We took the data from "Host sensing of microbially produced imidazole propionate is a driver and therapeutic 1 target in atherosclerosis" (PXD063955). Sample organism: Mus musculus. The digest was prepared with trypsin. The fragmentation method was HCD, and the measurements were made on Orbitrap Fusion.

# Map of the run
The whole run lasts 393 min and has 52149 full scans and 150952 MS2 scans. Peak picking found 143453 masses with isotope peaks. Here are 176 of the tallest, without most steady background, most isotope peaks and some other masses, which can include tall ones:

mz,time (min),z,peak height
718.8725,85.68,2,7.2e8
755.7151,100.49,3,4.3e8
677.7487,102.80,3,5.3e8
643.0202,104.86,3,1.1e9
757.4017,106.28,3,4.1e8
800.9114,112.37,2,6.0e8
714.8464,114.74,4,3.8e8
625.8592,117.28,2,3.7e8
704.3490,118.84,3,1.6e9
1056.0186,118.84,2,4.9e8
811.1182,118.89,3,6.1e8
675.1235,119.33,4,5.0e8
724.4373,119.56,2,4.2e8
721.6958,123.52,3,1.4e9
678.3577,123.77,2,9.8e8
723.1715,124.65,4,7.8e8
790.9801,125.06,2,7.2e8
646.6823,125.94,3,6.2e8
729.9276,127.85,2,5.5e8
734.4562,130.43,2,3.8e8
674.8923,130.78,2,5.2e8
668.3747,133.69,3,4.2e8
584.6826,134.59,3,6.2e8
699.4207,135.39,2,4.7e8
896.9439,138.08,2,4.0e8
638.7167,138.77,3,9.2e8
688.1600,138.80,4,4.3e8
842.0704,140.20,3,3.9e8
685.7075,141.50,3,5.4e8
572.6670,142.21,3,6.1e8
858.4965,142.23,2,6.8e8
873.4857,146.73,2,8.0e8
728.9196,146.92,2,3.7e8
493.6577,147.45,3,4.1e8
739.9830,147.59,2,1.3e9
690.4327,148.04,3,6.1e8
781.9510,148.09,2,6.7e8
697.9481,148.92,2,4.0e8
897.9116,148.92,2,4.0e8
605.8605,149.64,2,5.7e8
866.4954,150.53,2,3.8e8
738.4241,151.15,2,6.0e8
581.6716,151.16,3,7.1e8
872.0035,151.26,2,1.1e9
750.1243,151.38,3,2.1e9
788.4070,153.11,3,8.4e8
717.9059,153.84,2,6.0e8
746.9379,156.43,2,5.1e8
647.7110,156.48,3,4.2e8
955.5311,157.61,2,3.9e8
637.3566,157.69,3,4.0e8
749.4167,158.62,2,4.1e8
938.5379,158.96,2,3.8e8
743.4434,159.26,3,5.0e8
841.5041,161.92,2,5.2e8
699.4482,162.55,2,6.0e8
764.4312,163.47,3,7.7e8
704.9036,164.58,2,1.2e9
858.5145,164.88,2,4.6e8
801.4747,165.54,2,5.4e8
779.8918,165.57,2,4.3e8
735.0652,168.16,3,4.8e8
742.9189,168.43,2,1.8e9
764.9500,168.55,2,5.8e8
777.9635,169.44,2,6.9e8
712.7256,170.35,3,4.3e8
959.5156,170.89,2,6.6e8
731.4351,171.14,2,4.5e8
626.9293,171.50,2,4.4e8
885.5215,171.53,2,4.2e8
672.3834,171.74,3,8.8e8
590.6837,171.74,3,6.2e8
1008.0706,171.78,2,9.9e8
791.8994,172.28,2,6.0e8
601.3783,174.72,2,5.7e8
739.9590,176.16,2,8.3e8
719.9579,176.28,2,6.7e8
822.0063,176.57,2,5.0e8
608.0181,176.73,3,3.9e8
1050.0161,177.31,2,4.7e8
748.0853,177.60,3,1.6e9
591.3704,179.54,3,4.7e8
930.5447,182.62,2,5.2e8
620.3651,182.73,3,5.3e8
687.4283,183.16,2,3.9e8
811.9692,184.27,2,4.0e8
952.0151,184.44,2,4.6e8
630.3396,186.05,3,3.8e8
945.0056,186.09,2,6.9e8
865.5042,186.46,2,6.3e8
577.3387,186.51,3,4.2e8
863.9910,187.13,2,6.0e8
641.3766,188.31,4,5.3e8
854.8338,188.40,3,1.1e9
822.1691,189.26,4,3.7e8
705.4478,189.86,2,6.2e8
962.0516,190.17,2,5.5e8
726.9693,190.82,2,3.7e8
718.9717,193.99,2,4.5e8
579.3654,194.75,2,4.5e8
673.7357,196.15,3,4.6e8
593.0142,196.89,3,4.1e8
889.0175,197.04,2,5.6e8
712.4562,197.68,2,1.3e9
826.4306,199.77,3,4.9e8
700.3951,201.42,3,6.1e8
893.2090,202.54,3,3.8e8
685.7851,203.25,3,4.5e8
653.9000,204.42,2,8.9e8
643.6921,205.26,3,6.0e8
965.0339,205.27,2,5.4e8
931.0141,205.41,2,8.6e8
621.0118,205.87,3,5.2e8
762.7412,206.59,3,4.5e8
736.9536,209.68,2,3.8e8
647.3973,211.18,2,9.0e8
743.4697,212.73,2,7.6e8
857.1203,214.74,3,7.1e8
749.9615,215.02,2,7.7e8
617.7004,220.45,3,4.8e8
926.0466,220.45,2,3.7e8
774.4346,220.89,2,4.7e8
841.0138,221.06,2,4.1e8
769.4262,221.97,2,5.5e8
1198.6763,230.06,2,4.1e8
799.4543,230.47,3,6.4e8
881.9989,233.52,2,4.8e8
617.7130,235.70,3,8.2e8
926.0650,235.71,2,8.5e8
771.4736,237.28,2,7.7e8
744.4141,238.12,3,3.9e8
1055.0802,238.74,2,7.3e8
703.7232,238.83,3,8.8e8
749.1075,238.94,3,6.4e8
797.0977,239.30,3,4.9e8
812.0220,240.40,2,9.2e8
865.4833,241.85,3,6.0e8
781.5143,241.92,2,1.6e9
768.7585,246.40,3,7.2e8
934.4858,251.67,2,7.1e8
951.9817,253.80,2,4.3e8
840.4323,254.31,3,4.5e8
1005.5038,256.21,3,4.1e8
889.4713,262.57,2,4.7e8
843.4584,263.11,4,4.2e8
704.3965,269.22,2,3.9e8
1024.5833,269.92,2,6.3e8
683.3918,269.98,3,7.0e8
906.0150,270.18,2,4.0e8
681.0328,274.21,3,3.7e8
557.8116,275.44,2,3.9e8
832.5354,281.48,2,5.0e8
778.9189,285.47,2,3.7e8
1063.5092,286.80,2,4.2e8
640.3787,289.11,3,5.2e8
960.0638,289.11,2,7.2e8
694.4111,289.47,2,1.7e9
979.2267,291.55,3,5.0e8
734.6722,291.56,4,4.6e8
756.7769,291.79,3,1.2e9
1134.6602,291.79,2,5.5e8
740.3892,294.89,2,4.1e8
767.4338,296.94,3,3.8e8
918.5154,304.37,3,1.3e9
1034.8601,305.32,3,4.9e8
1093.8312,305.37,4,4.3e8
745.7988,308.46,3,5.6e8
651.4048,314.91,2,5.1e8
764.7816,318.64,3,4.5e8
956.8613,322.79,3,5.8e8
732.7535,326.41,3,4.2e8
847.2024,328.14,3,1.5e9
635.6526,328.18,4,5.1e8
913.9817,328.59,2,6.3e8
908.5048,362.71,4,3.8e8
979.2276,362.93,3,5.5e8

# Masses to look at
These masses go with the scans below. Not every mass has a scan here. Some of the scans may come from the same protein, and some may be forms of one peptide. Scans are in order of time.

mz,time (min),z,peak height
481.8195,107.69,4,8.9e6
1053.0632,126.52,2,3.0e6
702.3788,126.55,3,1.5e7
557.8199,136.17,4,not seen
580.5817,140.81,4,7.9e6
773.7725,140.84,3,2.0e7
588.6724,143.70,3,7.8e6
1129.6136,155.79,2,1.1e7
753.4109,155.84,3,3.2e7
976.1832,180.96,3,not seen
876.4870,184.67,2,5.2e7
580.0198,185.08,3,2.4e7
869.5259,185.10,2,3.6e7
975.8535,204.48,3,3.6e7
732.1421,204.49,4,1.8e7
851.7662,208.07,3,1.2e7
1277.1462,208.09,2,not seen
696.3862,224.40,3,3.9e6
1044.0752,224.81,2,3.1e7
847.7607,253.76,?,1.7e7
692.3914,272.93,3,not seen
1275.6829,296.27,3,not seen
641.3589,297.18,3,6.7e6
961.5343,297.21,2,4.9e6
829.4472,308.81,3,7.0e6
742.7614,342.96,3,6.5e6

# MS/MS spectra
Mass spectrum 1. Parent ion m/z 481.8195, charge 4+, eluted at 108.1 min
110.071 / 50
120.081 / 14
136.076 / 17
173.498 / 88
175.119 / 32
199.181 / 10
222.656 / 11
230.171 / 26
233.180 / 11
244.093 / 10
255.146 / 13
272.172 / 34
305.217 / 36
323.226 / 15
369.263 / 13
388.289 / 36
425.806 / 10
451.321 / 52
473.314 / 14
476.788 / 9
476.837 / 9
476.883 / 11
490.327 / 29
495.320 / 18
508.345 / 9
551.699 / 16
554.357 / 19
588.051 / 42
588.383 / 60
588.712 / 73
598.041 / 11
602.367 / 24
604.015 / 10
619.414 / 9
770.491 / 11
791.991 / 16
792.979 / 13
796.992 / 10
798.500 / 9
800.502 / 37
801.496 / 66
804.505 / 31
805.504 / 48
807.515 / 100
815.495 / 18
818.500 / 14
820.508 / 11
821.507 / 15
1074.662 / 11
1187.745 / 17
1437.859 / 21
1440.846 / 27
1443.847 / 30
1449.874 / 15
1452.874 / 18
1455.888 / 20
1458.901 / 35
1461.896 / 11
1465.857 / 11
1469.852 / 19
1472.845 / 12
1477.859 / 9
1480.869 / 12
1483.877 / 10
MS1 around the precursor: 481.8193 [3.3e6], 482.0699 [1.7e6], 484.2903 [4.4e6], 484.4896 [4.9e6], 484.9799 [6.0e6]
Leading candidate: [+304.2071]-K[+304.2071]LEQLK[+304.2071]PR (confidence 90%)
Source protein: Talin-1 (Tln1, P26039) (or a close relative)
Ions assigned:
- 305.217: whole tag
- 272.172: y2
- 175.119: y1
- 490.327: b3++
- 554.357: b4++
- 1187.745: y7
- 551.699: b6+++
- 473.314: y5++
- 255.146: y2-NH3
- 369.263: b1++
- 1074.662: y6
- 425.806: b2++

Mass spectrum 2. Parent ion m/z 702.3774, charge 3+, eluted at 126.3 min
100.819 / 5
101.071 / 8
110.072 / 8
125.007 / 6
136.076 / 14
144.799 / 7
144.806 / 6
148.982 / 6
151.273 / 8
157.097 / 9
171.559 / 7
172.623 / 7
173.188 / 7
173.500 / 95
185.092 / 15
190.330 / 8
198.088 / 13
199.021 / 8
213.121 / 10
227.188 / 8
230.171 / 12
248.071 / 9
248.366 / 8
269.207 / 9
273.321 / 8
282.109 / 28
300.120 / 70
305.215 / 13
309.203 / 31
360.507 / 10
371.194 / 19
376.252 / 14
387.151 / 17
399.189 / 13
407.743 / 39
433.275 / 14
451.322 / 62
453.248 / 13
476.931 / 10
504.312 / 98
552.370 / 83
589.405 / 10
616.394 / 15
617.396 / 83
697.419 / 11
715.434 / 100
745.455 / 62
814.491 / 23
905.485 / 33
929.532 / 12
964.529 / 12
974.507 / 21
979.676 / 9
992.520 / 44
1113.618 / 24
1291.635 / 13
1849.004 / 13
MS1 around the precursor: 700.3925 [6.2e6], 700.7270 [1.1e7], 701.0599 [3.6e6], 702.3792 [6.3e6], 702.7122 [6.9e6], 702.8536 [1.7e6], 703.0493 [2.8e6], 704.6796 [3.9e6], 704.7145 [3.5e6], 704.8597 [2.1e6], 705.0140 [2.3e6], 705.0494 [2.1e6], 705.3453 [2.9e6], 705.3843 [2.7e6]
Leading candidate: [+304.2071]-AGALQC[+57.0215]SPSDVYTK[+304.2071] (confidence 99%)
Source protein: Talin-1 (Tln1, P26039)
Ions assigned:
- 715.434: y3
- 504.312: b3
- 617.396: b4
- 552.370: y2
- 300.120: int PSD
- 745.455: b5
- 451.322: y1
- 992.520: b7
- 905.485: b6
- 282.109: int PSD-H2O
- 1113.618: y7
- 974.507: b7-H2O
- 387.151: int SPSD
- 185.092: int SP
- 376.252: b1
- 136.076: immonium Y
- 433.275: b2
- 305.215: whole tag
- 399.189: int PSDV
- 1291.635: b10
- 964.529: a7
- 929.532: y5
- 697.419: y3-H2O
- 589.405: a4
- 157.097: int SP-CO
- 248.071: int C[+57.0215]S
- 101.071: immonium Q

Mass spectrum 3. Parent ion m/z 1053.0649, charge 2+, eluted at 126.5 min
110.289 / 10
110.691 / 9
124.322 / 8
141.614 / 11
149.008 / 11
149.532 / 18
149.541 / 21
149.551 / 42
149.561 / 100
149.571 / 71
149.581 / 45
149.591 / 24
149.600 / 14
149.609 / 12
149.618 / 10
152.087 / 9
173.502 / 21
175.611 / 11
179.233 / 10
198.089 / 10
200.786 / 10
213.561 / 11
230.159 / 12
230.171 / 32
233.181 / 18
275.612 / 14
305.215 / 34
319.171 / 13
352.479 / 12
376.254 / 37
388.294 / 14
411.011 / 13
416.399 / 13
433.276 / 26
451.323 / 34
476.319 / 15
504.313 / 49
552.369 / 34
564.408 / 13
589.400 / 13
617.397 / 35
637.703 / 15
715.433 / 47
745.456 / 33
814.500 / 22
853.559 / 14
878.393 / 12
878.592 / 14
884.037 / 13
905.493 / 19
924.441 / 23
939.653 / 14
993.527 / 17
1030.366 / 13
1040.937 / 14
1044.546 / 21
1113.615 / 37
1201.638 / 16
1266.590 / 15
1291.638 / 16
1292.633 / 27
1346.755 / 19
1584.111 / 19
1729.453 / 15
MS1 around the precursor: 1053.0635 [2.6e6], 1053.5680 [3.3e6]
Same neutral mass as scan 2, in a different charge state and at about the same time. Recurring here: that scan's b4, b5, b6, b10, y1, y2, y3 and y7.
Leading candidate: [+304.2071]-AGALQC[+57.0215]SPSDVYTK[+304.2071] (confidence 99%)
Source protein: Talin-1 (Tln1, P26039)
Ions assigned:
- 504.313: b3
- 715.433: y3
- 376.254: b1
- 1113.615: y7
- 617.397: b4
- 305.215: whole tag
- 451.323: y1
- 552.369: y2
- 745.456: b5
- 433.276: b2
- 814.500: y4
- 1044.546: prec-NH3++
- 905.493: b6
- 1291.638: b10
- 476.319: a3
- 589.400: a4

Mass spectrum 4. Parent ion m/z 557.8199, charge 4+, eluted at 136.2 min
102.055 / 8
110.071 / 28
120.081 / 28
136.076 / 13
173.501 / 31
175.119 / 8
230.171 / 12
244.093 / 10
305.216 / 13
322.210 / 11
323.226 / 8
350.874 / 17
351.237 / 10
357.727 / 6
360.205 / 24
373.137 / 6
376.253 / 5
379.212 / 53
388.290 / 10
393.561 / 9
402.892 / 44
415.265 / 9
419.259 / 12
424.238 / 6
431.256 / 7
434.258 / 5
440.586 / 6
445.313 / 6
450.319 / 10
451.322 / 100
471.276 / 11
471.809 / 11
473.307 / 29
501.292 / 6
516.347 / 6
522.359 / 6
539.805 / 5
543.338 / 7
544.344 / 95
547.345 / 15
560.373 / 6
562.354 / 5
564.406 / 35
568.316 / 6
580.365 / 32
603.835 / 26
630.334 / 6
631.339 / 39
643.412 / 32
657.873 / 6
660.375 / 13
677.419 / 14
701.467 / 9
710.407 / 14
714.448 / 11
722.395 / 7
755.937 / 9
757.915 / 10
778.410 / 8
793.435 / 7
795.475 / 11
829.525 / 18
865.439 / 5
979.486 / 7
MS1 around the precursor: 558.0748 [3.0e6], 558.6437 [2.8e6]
Leading candidate: [+304.2071]-PAAVAAENEEIGAHIK[+304.2071] (confidence 99%)
Source protein: Talin-1 (Tln1, P26039)
Ions assigned:
- 451.322: y1
- 544.344: b3
- 379.212: int IGAH
- 564.406: y2
- 643.412: b4
- 473.307: b2
- 110.071: immonium H
- 829.525: y5
- 305.216: whole tag
- 471.809: y6++
- 714.448: b5
- 244.093: int EN
- 757.915: y11++
- 351.237: y3++
- 415.265: y5++
- 701.467: y3
- 102.055: immonium E
- 722.395: y10++
- 793.435: y12++
- 373.137: int ENE
- 516.347: a3
- 445.313: a2
- 657.873: y9++

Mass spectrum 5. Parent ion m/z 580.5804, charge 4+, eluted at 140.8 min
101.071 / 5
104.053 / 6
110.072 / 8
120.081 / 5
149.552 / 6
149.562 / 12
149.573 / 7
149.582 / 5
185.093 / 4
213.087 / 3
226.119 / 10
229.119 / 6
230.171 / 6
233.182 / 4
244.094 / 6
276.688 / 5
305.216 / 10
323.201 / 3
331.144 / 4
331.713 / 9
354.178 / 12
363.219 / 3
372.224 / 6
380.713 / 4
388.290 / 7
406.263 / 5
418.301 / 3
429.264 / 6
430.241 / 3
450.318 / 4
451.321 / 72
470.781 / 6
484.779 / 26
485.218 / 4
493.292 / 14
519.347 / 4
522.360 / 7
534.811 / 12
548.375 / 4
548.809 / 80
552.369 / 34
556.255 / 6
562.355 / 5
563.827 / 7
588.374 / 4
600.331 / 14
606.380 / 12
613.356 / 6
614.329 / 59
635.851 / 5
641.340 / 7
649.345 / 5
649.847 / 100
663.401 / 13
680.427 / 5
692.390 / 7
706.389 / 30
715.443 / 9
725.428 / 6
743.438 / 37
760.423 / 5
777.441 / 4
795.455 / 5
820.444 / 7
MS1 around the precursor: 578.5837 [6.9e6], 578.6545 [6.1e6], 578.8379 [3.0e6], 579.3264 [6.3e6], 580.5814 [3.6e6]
Leading candidate: [+304.2071]-TLSHPQQMALLDQTK[+304.2071] (confidence 99%)
Source protein: Talin-1 (Tln1, P26039)
Ions assigned:
- 649.847: b9++
- 548.809: b7++
- 451.321: y1
- 614.329: b8++
- 743.438: b4
- 552.369: y2
- 706.389: b10++
- 484.779: b6++
- 663.401: y3-NH3
- 354.178: int PQQ
- 606.380: b3
- 305.216: whole tag
- 226.119: int PQ
- 331.713: y3-H2O++
- 715.443: a4
- 110.072: immonium H
- 820.444: b12++
- 641.340: b9-NH3++
- 725.428: b4-H2O
- 229.119: int LD
- 372.224: b4++
- 244.094: int DQ
- 104.053: immonium M
- 556.255: int PQQMA
- 101.071: immonium Q
- 795.455: y4
- 406.263: b1
- 680.427: y3
- 276.688: y2++
- 777.441: y4-H2O
- 519.347: b2
- 485.218: int PQQM
- 588.374: b3-H2O
- 331.144: int QMA
- 363.219: b4-H2O++

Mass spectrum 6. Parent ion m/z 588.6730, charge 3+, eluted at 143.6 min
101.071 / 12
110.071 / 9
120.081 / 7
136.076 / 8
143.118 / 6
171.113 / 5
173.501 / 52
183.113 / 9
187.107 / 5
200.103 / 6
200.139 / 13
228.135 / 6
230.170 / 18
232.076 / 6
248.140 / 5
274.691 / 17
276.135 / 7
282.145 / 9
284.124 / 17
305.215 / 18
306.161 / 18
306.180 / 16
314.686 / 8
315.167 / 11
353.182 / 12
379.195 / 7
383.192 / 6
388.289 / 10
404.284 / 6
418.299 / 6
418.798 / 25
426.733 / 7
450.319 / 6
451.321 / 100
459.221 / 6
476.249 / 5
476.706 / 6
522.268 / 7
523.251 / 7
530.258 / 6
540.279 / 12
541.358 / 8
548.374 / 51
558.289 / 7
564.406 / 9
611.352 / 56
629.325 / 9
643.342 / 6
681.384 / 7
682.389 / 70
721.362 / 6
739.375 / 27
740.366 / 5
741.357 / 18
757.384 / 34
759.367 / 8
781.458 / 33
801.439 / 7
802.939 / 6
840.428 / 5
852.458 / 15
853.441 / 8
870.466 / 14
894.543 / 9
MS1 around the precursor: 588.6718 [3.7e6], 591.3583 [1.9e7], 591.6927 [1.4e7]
Leading candidate: QVAASTAQLLVAC[+57.0215]K[+304.2071] (confidence 99%)
Source protein: Talin-1 (Tln1, P26039) (or a close relative)
Ions assigned:
- 451.321: y1
- 682.389: y3
- 611.352: y2
- 757.384: b8
- 781.458: y4
- 739.375: b8-H2O
- 305.215: whole tag
- 306.180: y2++
- 852.458: b9-H2O
- 870.466: b9
- 200.139: a2
- 101.071: a1
- 353.182: b4-NH3
- 540.279: b6-H2O
- 282.145: b3-NH3
- 894.543: y5
- 629.325: b7
- 853.441: b9-NH3
- 558.289: b6
- 232.076: int AC[+57.0215]
- 200.103: int AQ
- 228.135: b2
- 143.118: int VA-CO
- 740.366: b8-NH3
- 171.113: int VA

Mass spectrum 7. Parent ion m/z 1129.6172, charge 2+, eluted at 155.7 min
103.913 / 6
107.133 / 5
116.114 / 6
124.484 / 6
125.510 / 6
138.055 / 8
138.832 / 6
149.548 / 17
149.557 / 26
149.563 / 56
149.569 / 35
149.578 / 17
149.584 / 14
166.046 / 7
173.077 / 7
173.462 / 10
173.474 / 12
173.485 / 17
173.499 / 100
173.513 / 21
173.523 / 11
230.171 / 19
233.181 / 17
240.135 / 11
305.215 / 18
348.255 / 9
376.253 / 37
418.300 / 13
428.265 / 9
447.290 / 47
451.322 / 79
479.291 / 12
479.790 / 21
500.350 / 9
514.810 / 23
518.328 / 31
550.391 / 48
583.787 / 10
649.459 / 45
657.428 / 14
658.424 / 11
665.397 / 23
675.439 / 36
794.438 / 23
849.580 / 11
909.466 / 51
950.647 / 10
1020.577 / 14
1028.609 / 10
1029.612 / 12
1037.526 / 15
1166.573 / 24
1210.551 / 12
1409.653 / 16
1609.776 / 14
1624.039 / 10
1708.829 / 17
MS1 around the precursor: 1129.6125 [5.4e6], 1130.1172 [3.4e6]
Leading candidate: [+304.2071]-AAAFEDQENETVVVK[+304.2071] (confidence 99%)
Source protein: Talin-1 (Tln1, P26039)
Ions assigned:
- 451.322: y1
- 909.466: b6
- 550.391: y2
- 447.290: b2
- 649.459: y3
- 376.253: b1
- 518.328: b3
- 1166.573: b8
- 794.438: b5
- 665.397: b4
- 305.215: whole tag
- 1708.829: b13
- 1409.653: b10
- 1037.526: b7
- 1609.776: b12
- 849.580: y5
- 348.255: a1

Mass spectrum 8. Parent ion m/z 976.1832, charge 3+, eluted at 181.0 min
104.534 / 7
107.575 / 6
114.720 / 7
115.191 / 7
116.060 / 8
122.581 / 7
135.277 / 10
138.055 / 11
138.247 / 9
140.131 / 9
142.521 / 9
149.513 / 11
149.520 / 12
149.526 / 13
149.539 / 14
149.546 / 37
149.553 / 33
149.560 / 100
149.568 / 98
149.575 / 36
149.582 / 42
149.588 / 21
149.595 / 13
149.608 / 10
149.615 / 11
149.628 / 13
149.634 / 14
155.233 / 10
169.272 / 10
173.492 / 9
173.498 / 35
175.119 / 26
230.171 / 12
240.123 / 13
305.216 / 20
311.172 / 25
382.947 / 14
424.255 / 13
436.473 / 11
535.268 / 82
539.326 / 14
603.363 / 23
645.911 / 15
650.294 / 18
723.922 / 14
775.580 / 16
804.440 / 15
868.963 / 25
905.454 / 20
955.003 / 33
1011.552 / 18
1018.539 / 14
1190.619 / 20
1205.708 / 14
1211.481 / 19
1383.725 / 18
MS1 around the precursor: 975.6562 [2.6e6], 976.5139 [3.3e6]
Leading candidate: [+304.2071]-DK[+304.2071]APGQLEC[+57.0215]ETAIAALN[+0.9840]SC[+57.0215]LR (confidence 90%)
Source protein: Talin-1 (Tln1, P26039)
Ions assigned:
- 535.268: y4
- 955.003: b12++
- 175.119: y1
- 868.963: b10++
- 603.363: b6++
- 1190.619: y11
- 305.216: whole tag
- 905.454: y8
- 1011.552: b13++
- 650.294: y5
- 804.440: b9++
- 1018.539: y9
- 539.326: b5++
- 1205.708: b6

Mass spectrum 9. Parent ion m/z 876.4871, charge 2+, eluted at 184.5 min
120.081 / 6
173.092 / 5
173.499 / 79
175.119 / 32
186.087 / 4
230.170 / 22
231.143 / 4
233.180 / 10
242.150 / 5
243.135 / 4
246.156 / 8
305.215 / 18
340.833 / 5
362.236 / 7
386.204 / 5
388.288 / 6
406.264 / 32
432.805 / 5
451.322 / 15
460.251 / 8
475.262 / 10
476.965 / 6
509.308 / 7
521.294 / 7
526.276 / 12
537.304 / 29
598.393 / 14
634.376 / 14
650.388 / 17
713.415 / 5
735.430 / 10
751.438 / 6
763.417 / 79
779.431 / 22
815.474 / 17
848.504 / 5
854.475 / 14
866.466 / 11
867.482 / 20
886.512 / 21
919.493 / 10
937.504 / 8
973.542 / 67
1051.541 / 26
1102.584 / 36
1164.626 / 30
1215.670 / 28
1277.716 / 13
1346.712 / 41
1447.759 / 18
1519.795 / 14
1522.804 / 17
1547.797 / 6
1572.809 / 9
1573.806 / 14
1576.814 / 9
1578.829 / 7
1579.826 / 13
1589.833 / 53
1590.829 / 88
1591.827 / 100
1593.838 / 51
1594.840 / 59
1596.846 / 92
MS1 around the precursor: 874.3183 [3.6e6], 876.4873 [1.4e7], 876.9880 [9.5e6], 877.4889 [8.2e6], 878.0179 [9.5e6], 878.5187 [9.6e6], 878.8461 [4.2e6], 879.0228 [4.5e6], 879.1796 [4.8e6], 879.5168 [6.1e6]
Leading candidate: [+304.2071]-TMLESAGGLIQTAR (confidence 99%)
Source protein: Talin-1 (Tln1, P26039)
Ions assigned:
- 973.542: y10
- 1346.712: y13
- 1102.584: y11
- 175.119: y1
- 406.264: b1
- 1164.626: b9
- 537.304: b2
- 1215.670: y12
- 1051.541: b8
- 779.431: b4
- 886.512: y9
- 867.482: prec-H2O++
- 305.215: whole tag
- 650.388: b3
- 815.474: y8
- 1277.716: b10
- 866.466: b5
- 475.262: y4
- 919.493: b6-H2O
- 246.156: y2
- 937.504: b6
- 509.308: a2
- 751.438: a4
- 186.087: int AGG

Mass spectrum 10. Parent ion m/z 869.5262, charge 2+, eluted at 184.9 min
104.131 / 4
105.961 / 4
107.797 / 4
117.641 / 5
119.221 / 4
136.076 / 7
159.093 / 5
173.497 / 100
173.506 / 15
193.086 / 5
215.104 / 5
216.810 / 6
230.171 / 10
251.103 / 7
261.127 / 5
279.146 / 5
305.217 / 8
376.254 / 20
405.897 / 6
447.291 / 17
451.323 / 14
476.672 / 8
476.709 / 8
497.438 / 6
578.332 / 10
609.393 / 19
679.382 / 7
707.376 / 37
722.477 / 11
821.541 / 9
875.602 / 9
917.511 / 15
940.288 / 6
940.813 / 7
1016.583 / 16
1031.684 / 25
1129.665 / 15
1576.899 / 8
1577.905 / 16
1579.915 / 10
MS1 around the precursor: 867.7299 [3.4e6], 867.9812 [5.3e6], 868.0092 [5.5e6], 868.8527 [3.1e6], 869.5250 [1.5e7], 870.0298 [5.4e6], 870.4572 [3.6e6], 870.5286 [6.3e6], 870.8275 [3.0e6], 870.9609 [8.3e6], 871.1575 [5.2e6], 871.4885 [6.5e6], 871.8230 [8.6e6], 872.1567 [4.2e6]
Leading candidate: [+304.2071]-AAMEPIVISAK[+304.2071] (confidence 99%)
Source protein: Talin-1 (Tln1, P26039)
Ions assigned:
- 707.376: b4
- 1031.684: y7
- 376.254: b1
- 609.393: y3
- 447.291: b2
- 1016.583: b7
- 1129.665: b8
- 917.511: b6
- 451.323: y1
- 722.477: y4
- 578.332: b3
- 821.541: y5
- 305.217: whole tag
- 679.382: a4

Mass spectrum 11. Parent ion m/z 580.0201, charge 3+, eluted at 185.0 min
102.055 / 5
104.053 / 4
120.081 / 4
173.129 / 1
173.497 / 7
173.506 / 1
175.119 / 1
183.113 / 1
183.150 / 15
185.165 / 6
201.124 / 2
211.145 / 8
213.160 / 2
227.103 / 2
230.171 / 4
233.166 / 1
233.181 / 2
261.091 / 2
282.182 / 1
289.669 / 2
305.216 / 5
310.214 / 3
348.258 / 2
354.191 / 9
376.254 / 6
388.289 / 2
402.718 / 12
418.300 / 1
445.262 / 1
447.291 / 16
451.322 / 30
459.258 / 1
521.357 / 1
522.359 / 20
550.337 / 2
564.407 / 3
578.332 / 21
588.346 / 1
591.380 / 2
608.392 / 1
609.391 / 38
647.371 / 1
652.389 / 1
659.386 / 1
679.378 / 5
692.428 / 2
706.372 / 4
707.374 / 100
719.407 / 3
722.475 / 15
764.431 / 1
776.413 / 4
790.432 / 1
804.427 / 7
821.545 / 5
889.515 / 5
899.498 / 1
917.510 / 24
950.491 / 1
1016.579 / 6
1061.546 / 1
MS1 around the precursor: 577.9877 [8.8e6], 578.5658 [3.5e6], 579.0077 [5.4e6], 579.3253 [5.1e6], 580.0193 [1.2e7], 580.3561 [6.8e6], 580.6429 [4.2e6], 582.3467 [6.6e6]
Same neutral mass as scan 10, at another charge and at about the same time. The peaks in common include that scan's b3, b4, b6, b7, y1, y3, y4 and y5.
Leading candidate: [+304.2071]-AAMEPIVISAK[+304.2071] (confidence 99%)
Source protein: Talin-1 (Tln1, P26039)
Ions assigned:
- 707.374: b4
- 609.391: y3
- 451.322: y1
- 917.510: b6
- 578.332: b3
- 522.359: y2
- 447.291: b2
- 722.475: y4
- 183.150: int PI-CO
- 211.145: int PI
- 804.427: b5
- 376.254: b1
- 185.165: int IV-CO
- 1016.579: b7
- 889.515: a6
- 679.378: a4
- 102.055: immonium E
- 305.216: whole tag
- 821.545: y5
- 104.053: immonium M
- 310.214: int PIV
- 201.124: int IS
- 227.103: int EP
- 591.380: y3-H2O
- 550.337: a3
- 213.160: int IV
- 261.091: int ME
- 348.258: a1
- 173.129: int IS-CO
- 183.113: int IS-H2O
- 899.498: b6-H2O

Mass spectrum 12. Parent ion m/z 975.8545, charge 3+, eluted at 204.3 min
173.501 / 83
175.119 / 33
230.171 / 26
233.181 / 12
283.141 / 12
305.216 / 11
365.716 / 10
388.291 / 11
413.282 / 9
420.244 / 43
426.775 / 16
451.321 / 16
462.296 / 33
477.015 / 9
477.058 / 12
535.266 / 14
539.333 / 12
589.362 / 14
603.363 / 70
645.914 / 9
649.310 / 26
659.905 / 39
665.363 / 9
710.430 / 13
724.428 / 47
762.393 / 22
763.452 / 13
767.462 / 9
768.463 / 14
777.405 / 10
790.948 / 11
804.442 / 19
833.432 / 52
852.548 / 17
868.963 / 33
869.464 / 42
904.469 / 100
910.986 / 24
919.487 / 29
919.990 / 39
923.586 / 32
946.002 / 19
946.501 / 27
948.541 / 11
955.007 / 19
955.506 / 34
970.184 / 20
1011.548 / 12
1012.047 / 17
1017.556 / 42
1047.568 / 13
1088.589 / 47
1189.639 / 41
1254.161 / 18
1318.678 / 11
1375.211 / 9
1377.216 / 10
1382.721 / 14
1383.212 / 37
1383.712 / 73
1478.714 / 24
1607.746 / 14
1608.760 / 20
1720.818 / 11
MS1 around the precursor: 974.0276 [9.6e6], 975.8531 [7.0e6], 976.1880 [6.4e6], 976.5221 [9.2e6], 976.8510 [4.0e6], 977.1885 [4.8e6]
Relative to scan 8, this peptide measures about 0.99 Da lighter. The peaks in common include that scan's b5++, b6++, b9++, b10++, b12++, b13++, y1 and y4. Shifted by that mass: scan 8's y5 to 649.310, y8 to 904.469, y9 to 1017.556, y11 to 1189.639.
Leading candidate: [+304.2071]-DK[+304.2071]APGQLEC[+57.0215]ETAIAALNSC[+57.0215]LR (confidence 99%)
Source protein: Talin-1 (Tln1, P26039)
Ions assigned:
- 904.469: y8
- 603.363: b6++
- 833.432: y7
- 724.428: b8++
- 1088.589: y10
- 420.244: b1
- 869.464: b10++ 13C
- 1017.556: y9
- 1189.639: y11
- 659.905: b7++
- 919.990: b11++ 13C
- 955.506: b12++ 13C
- 462.296: b3++
- 868.963: b10++
- 175.119: y1
- 923.586: b3
- 919.487: b11++
- 946.501: b12-NH3++
- 649.310: y5
- 1478.714: y13
- 762.393: y6
- 970.184: prec-NH3+++
- 1608.760: y14 13C
- 804.442: b9++
- 955.007: b12++
- 946.002: b12-H2O++
- 852.548: b2
- 1012.047: b13++ 13C
- 426.775: b2++
- 535.266: y4
- 1607.746: y14
- 539.333: b5++
- 283.141: int PGQ
- 1011.548: b13++
- 305.216: whole tag
- 1318.678: y12

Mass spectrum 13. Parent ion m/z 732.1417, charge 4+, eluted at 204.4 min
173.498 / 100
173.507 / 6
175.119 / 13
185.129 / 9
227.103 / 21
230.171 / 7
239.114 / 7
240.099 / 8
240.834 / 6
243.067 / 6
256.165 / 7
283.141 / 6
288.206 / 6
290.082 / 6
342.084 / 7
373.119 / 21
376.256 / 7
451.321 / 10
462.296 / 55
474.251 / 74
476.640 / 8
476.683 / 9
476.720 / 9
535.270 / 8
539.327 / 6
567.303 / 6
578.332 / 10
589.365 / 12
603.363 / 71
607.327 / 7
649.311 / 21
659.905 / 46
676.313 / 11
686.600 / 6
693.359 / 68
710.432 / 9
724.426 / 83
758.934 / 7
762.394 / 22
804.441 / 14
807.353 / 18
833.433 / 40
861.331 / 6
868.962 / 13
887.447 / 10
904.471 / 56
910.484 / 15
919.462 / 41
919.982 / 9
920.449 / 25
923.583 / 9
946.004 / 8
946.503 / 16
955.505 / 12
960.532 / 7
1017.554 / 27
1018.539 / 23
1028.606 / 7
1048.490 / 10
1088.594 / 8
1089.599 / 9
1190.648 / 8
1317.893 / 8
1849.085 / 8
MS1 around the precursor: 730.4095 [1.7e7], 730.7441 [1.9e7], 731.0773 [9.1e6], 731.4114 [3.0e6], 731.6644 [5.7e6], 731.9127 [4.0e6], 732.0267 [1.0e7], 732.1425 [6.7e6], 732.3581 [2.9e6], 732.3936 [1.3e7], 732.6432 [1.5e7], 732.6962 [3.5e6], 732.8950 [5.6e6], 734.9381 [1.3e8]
The same neutral mass as scan 12, in a different charge state and at about the same time. The peaks in common include scan 12's y1, y4, y5, y6, y7, y8, y9 and y10.
Leading candidate: [+304.2071]-DK[+304.2071]APGQLEC[+57.0215]ETAIAALNSC[+57.0215]LR (confidence 99%)
Source protein: Talin-1 (Tln1, P26039)
Ions assigned:
- 724.426: b8++
- 603.363: b6++
- 904.471: y8
- 462.296: b3++
- 659.905: b7++
- 833.433: y7
- 1017.554: y9
- 762.394: y6
- 649.311: y5
- 946.503: b12-H2O++ 13C
- 910.484: b11-H2O++
- 804.441: b9++
- 868.962: b10++
- 175.119: y1
- 887.447: y8-NH3
- 185.129: int AI
- 1089.599: y10 13C
- 923.583: b3
- 535.270: y4
- 1088.594: y10
- 946.004: b12-H2O++
- 256.165: int AIA
- 283.141: int PGQ
- 539.327: b5++
- 290.082: int EC[+57.0215]
- 288.206: y2
Likely co-fragmented peptide: [+304.2071]-AMADPEVQQIMSDPAMR, 3+, precursor 732.03. Ions: y4 474.251, b3 578.332, y6 676.313, b4 693.359, y7 807.353, y9 1048.490

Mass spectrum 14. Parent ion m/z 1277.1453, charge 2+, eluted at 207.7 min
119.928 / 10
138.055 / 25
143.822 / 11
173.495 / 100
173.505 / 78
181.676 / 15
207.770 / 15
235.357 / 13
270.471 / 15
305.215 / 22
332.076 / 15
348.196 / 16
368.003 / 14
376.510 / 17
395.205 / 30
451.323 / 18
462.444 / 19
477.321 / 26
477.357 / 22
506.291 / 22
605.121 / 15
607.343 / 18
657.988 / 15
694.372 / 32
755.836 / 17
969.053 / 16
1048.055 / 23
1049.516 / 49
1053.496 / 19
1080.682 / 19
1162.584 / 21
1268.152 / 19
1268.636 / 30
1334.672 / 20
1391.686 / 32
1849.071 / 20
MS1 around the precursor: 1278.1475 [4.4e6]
Leading candidate: [+304.2071]-SNTSPEELGPLANQLTSDYGR (confidence 90%)
Source protein: Talin-1 (Tln1, P26039)
Ions assigned:
- 1049.516: b7
- 1391.686: y13
- 694.372: b4
- 395.205: y3
- 1268.636: prec-NH3++
- 506.291: b2
- 305.215: whole tag
- 1162.584: b8
- 1334.672: y12
- 1268.152: prec-H2O++
- 1053.496: y9
- 607.343: b3

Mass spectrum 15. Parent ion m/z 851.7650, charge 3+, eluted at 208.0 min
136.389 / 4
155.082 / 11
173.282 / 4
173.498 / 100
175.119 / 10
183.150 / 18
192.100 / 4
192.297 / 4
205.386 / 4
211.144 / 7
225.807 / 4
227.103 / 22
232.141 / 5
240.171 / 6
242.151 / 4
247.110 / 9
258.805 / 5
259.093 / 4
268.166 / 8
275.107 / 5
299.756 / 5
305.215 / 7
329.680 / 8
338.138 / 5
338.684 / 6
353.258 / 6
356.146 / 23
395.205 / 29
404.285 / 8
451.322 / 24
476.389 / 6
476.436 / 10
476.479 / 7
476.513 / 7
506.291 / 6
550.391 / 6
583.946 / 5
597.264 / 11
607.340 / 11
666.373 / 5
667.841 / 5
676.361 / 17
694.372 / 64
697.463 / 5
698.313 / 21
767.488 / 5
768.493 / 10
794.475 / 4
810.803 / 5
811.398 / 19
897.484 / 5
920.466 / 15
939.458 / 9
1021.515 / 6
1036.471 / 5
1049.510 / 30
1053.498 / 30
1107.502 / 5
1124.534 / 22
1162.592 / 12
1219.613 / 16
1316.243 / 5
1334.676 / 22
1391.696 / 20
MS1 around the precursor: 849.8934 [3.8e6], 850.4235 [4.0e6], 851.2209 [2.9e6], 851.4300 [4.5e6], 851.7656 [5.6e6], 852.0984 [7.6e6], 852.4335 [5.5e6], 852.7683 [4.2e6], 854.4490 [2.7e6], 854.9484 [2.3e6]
Same neutral mass as scan 14, in a different charge state and at about the same time. The peaks in common include that scan's b3, b4, b7, b8, y3, y9, y12 and y13.
Leading candidate: [+304.2071]-SNTSPEELGPLANQLTSDYGR (confidence 99%)
Source protein: Talin-1 (Tln1, P26039)
Ions assigned:
- 694.372: b4
- 1053.498: y9
- 1049.510: b7
- 395.205: y3
- 356.146: int PEE
- 1334.676: y12
- 1124.534: y10
- 227.103: int PE
- 698.313: y6
- 1391.696: y13
- 811.398: y7
- 183.150: int PL-CO
- 676.361: b4-H2O
- 1219.613: b9
- 920.466: b6
- 1162.592: b8
- 607.340: b3
- 155.082: int GP
- 597.264: y5
- 175.119: y1
- 939.458: y8
- 268.166: int LGP
- 305.215: whole tag
- 211.144: int PL
- 506.291: b2
- 1021.515: a7
- 667.841: y12++
- 1107.502: y10-NH3
- 232.141: y2
- 1036.471: y9-NH3
- 338.138: int PEE-H2O
- 666.373: a4
- 259.093: int EE
- 242.151: int QL

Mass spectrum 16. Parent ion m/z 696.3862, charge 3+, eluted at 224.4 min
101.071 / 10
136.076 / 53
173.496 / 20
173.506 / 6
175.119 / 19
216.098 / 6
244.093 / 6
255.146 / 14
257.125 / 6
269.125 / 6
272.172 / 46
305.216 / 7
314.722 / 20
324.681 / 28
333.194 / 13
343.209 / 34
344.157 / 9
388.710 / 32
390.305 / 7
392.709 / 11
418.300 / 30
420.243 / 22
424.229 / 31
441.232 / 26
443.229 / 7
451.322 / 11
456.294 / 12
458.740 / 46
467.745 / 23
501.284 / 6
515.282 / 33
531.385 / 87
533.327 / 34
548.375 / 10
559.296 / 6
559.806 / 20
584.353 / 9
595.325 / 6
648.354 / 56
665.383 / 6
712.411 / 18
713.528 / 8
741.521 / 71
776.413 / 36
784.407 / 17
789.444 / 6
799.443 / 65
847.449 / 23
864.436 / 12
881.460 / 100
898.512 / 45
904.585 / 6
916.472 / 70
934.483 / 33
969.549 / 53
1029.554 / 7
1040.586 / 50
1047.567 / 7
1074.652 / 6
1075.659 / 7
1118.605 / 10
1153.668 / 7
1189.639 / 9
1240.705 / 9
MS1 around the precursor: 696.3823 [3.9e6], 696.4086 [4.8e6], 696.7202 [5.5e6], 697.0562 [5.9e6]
Leading candidate: [+304.2071]-DLDQASLAAVSQQLAPR (confidence 99%)
Source protein: Talin-1 (Tln1, P26039)
Ions assigned:
- 916.472: b6-H2O
- 799.443: y7
- 648.354: b3
- 969.549: y9
- 1040.586: y10
- 272.172: y2
- 898.512: y8
- 776.413: b4
- 533.327: b2
- 343.209: y3
- 934.483: b6
- 847.449: b5
- 420.243: b1
- 175.119: y1
- 712.411: y6
- 255.146: y2-NH3
- 456.294: y4
- 101.071: immonium Q
- 1118.605: b8
- 344.157: int SQQ
- 1189.639: b9
- 584.353: y5
- 1240.705: y12
- 1153.668: y11
- 1047.567: b7
- 1029.554: b7-H2O
- 305.216: whole tag
- 443.229: int VSQQ
- 216.098: int SQ
- 244.093: int DQ
- 257.125: int QQ

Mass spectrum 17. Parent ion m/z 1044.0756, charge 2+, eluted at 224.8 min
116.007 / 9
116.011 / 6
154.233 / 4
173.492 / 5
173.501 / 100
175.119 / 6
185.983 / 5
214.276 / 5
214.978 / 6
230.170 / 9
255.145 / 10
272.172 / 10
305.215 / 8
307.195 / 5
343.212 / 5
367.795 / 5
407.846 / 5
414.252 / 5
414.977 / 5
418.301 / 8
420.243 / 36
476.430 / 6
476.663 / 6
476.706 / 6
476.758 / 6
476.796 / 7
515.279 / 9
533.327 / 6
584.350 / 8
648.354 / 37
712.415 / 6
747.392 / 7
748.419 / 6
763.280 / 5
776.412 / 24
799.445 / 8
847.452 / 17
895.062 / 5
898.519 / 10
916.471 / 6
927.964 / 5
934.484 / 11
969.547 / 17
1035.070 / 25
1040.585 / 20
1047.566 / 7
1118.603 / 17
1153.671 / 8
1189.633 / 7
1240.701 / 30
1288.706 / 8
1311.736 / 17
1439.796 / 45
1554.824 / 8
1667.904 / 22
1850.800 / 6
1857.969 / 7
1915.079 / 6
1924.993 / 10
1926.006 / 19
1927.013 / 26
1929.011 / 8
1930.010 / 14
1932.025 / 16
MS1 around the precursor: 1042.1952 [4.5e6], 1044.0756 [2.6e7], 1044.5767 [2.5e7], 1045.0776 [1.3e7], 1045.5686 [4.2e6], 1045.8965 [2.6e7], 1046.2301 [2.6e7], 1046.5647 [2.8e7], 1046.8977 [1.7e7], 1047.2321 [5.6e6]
The same neutral mass as scan 16, at another charge and at about the same time. Recurring here: that scan's y5, y6, y7, y8, y9, y10, y11 and y12.
Leading candidate: [+304.2071]-DLDQASLAAVSQQLAPR (confidence 99%)
Source protein: Talin-1 (Tln1, P26039)
Ions assigned:
- 1439.796: y14
- 648.354: b3
- 420.243: b1
- 1240.701: y12
- 1035.070: prec-H2O++
- 776.412: b4
- 1667.904: y16
- 1040.585: y10
- 1118.603: b8
- 847.452: b5
- 969.547: y9
- 1311.736: y13
- 934.484: b6
- 898.519: y8
- 272.172: y2
- 255.145: y2-NH3
- 305.215: whole tag
- 1554.824: y15
- 1153.671: y11
- 799.445: y7
- 1288.706: b10
- 584.350: y5
- 1189.633: b9
- 1047.566: b7
- 712.415: y6
- 916.471: b6-H2O
- 476.758: y9-NH3++
- 175.119: y1
- 533.327: b2
- 748.419: a4
- 343.212: y3

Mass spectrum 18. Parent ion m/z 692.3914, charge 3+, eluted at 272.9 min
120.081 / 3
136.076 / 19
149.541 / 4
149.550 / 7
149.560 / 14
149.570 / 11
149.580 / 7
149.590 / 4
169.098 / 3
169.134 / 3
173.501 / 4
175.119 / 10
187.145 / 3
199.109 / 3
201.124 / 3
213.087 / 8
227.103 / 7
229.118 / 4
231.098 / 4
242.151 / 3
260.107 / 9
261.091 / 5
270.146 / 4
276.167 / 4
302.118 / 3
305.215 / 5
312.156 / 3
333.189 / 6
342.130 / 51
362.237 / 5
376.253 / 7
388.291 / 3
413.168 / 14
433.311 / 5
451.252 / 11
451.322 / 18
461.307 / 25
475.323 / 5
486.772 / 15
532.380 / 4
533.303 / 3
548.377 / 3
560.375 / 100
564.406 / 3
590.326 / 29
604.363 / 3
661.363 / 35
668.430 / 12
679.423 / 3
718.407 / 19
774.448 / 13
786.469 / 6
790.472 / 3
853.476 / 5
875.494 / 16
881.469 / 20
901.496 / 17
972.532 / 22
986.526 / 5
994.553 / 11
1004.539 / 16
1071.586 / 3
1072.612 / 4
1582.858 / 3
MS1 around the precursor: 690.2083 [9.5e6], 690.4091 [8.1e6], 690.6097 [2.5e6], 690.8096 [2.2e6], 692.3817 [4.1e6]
Leading candidate: unassigned
Part of the spectrum fits: [+304.2071]-GVVPEDAVETLAGSLGTR, 3+, precursor 692.38. Ions: y1 175.119, y2 276.167, y3 333.189, b2 461.307, y5 533.303, b3 560.375, y6 590.326, y7 661.363, y8 774.448, b5 786.469, y9 875.494, b6 901.496, b7 972.532, y10 1004.539

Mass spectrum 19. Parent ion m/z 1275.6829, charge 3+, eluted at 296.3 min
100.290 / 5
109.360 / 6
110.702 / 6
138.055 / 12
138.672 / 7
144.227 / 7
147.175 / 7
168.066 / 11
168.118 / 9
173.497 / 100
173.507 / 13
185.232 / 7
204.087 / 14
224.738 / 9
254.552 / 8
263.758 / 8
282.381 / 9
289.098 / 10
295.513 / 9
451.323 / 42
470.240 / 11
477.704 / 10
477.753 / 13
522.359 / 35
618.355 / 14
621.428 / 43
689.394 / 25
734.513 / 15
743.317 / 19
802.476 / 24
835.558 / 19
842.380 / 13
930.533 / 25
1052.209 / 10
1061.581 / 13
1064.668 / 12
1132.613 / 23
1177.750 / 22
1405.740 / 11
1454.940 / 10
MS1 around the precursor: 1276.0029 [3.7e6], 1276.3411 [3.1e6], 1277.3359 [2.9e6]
Leading candidate: [+304.2071]-ANQAIQMAC[+57.0215]QSLGEPGC[+57.0215]TQAQVLSAATIVAK[+304.2071] (confidence 90%)
Source protein: Talin-1 (Tln1, P26039)
Ions assigned:
- 621.428: y3
- 451.323: y1
- 522.359: y2
- 930.533: b6
- 689.394: b4
- 802.476: b5
- 1132.613: b8
- 1177.750: y9
- 835.558: y5
- 734.513: y4
- 618.355: b3
- 1061.581: b7
- 1064.668: y8
- 289.098: int C[+57.0215]Q

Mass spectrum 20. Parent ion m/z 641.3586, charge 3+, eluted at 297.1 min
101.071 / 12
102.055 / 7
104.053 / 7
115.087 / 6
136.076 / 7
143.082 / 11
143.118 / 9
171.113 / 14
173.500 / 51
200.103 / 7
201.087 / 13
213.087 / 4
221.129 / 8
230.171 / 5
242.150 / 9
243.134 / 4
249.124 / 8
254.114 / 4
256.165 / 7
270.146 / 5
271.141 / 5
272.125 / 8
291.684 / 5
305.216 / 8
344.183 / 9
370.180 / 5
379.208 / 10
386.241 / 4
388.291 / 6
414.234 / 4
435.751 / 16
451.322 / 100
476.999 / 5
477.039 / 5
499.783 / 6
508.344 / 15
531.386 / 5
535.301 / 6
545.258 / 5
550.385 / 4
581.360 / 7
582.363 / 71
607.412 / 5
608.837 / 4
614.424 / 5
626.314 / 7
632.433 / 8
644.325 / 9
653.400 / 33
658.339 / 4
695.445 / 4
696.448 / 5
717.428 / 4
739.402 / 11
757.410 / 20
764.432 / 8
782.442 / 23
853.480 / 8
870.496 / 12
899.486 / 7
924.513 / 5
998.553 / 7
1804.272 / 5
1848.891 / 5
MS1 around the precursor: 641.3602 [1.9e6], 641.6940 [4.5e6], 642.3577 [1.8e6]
Leading candidate: VAGSVTELIQAAEAMK[+304.2071] (confidence 99%)
Source protein: Talin-1 (Tln1, P26039)
Ions assigned:
- 451.322: y1
- 582.363: y2
- 653.400: y3
- 782.442: y4
- 757.410: b8
- 171.113: b2
- 201.087: int AE
- 101.071: immonium Q
- 870.496: b9
- 143.082: int AA
- 739.402: b8-H2O
- 242.150: int IQ
- 644.325: b7
- 143.118: a2
- 344.183: int TEL
- 272.125: int AAE
- 764.432: y4-H2O
- 853.480: y5
- 305.216: whole tag
- 998.553: b10
- 102.055: immonium E
- 104.053: immonium M
- 200.103: int QA
- 626.314: b7-H2O
- 115.087: int AA-CO
- 924.513: y6
- 291.684: y2++
- 271.141: int QAA
- 243.134: int EL
- 386.241: a5
- 254.114: int AAE-H2O
- 414.234: b5

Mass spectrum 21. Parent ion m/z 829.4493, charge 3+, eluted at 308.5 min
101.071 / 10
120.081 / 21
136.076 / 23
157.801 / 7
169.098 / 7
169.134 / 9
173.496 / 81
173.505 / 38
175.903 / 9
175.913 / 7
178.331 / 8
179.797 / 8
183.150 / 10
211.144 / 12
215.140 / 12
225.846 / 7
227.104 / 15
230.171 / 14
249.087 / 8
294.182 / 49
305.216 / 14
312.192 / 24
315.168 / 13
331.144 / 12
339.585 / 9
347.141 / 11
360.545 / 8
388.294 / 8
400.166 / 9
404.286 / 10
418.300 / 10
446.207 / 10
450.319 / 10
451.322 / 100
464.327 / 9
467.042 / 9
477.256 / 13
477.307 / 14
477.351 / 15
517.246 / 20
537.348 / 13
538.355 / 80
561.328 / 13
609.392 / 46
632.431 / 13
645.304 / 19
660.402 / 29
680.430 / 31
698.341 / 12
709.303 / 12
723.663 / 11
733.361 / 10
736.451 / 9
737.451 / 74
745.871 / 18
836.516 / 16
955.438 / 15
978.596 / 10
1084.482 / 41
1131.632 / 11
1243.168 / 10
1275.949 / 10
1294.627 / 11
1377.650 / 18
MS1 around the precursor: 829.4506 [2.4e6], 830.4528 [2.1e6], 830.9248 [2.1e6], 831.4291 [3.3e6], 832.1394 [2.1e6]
Leading candidate: VSQMAQYFEPLTLAAVGAASK[+304.2071] (confidence 99%)
Source protein: Talin-1 (Tln1, P26039)
Ions assigned:
- 451.322: y1
- 538.355: y2
- 737.451: y5
- 294.182: int PLT-H2O
- 609.392: y3
- 1084.482: b9
- 680.430: y4
- 312.192: int PLT
- 136.076: immonium Y
- 120.081: immonium F
- 517.246: b5
- 645.304: b6
- 1377.650: b12-H2O
- 836.516: y6
- 227.104: int EP
- 955.438: b8
- 305.216: whole tag
- 315.168: b3
- 215.140: int LT
- 331.144: int QMA
- 211.144: int PL
- 347.141: int SQM
- 1294.627: b11
- 978.596: y8
- 101.071: immonium Q
- 183.150: int PL-CO
- 446.207: b4
- 169.098: b2-H2O

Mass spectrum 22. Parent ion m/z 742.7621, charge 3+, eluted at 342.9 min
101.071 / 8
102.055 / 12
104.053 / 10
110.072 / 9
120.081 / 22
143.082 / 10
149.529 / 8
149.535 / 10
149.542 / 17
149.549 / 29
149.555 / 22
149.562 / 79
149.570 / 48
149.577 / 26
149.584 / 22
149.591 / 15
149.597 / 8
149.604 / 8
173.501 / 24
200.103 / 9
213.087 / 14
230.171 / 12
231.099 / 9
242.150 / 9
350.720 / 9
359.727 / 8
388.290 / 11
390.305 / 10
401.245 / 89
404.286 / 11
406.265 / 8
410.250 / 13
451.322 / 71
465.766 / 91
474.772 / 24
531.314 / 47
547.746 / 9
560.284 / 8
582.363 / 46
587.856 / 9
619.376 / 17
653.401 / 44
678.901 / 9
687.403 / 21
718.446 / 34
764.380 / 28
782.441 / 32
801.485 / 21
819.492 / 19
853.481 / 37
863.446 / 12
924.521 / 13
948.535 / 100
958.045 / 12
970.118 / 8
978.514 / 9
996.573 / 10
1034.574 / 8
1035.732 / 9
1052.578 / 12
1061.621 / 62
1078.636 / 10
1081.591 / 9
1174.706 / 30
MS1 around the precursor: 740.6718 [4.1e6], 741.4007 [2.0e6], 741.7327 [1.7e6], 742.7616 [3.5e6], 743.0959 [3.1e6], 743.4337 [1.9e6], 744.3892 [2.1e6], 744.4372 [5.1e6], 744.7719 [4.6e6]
Relative to scan 20, the neutral mass is about 304.21 Da heavier. The peaks in common include that scan's y1, y2, y3, y4, y5 and y6. Shifted by that mass: that scan's b5 to 718.446, b7 to 948.535, b8 to 1061.621, b9 to 1174.706.
Leading candidate: [+304.2071]-VAGSVTELIQAAEAMK[+304.2071] (confidence 99%)
Source protein: Talin-1 (Tln1, P26039)
Ions assigned:
- 948.535: b7
- 451.322: y1
- 1061.621: b8
- 582.363: y2
- 653.401: y3
- 853.481: y5
- 718.446: b5
- 782.441: y4
- 1174.706: b9
- 801.485: b6-H2O
- 819.492: b6
- 619.376: b4
- 924.521: y6
- 1052.578: y7
- 102.055: immonium E
- 404.286: b1
- 104.053: immonium M
- 1034.574: y7-H2O
- 101.071: immonium Q

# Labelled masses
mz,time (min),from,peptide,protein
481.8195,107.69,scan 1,[+304.2071]-K[+304.2071]LEQLK[+304.2071]PR,Tln1 (or a close relative)
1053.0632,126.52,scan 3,[+304.2071]-AGALQC[+57.0215]SPSDVYTK[+304.2071],Tln1
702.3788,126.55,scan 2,[+304.2071]-AGALQC[+57.0215]SPSDVYTK[+304.2071],Tln1
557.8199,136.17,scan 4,[+304.2071]-PAAVAAENEEIGAHIK[+304.2071],Tln1
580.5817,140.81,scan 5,[+304.2071]-TLSHPQQMALLDQTK[+304.2071],Tln1
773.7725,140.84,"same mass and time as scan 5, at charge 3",[+304.2071]-TLSHPQQMALLDQTK[+304.2071],Tln1
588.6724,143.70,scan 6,QVAASTAQLLVAC[+57.0215]K[+304.2071],Tln1 (or a close relative)
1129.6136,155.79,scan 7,[+304.2071]-AAAFEDQENETVVVK[+304.2071],Tln1
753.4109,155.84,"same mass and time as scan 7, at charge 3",[+304.2071]-AAAFEDQENETVVVK[+304.2071],Tln1
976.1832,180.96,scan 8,[+304.2071]-DK[+304.2071]APGQLEC[+57.0215]ETAIAALN[+0.9840]SC[+57.0215]LR,Tln1
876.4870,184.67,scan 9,[+304.2071]-TMLESAGGLIQTAR,Tln1
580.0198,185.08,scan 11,[+304.2071]-AAMEPIVISAK[+304.2071],Tln1
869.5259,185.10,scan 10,[+304.2071]-AAMEPIVISAK[+304.2071],Tln1
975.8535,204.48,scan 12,[+304.2071]-DK[+304.2071]APGQLEC[+57.0215]ETAIAALNSC[+57.0215]LR,Tln1
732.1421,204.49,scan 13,[+304.2071]-DK[+304.2071]APGQLEC[+57.0215]ETAIAALNSC[+57.0215]LR,Tln1
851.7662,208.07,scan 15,[+304.2071]-SNTSPEELGPLANQLTSDYGR,Tln1
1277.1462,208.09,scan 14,[+304.2071]-SNTSPEELGPLANQLTSDYGR,Tln1
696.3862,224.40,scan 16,[+304.2071]-DLDQASLAAVSQQLAPR,Tln1
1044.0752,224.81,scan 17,[+304.2071]-DLDQASLAAVSQQLAPR,Tln1
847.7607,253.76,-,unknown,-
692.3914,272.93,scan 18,unknown,-
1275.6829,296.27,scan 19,[+304.2071]-ANQAIQMAC[+57.0215]QSLGEPGC[+57.0215]TQAQVLSAATIVAK[+304.2071],Tln1
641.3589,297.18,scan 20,VAGSVTELIQAAEAMK[+304.2071],Tln1
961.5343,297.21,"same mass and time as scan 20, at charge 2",VAGSVTELIQAAEAMK[+304.2071],Tln1
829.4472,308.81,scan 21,VSQMAQYFEPLTLAAVGAASK[+304.2071],Tln1
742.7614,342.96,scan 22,[+304.2071]-VAGSVTELIQAAEAMK[+304.2071],Tln1

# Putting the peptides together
- Scans 1, 2, 3, 4, 5, 6, 7, 8, 9, 10, 11, 12, 13, 14, 15, 16, 17, 19, 20, 21 and 22: 14 peptides of Talin-1 (Tln1, P26039). These scans cover residues 1470-1500, 1594-1618, 1653-1690, 1731-1766, 1875-1895, 1902-1917, 1934-1947, 2276-2291, 2322-2329, 2430-2443 and 2477-2491 of its 2541 residues. 2 of the peptides could also come from a close relative.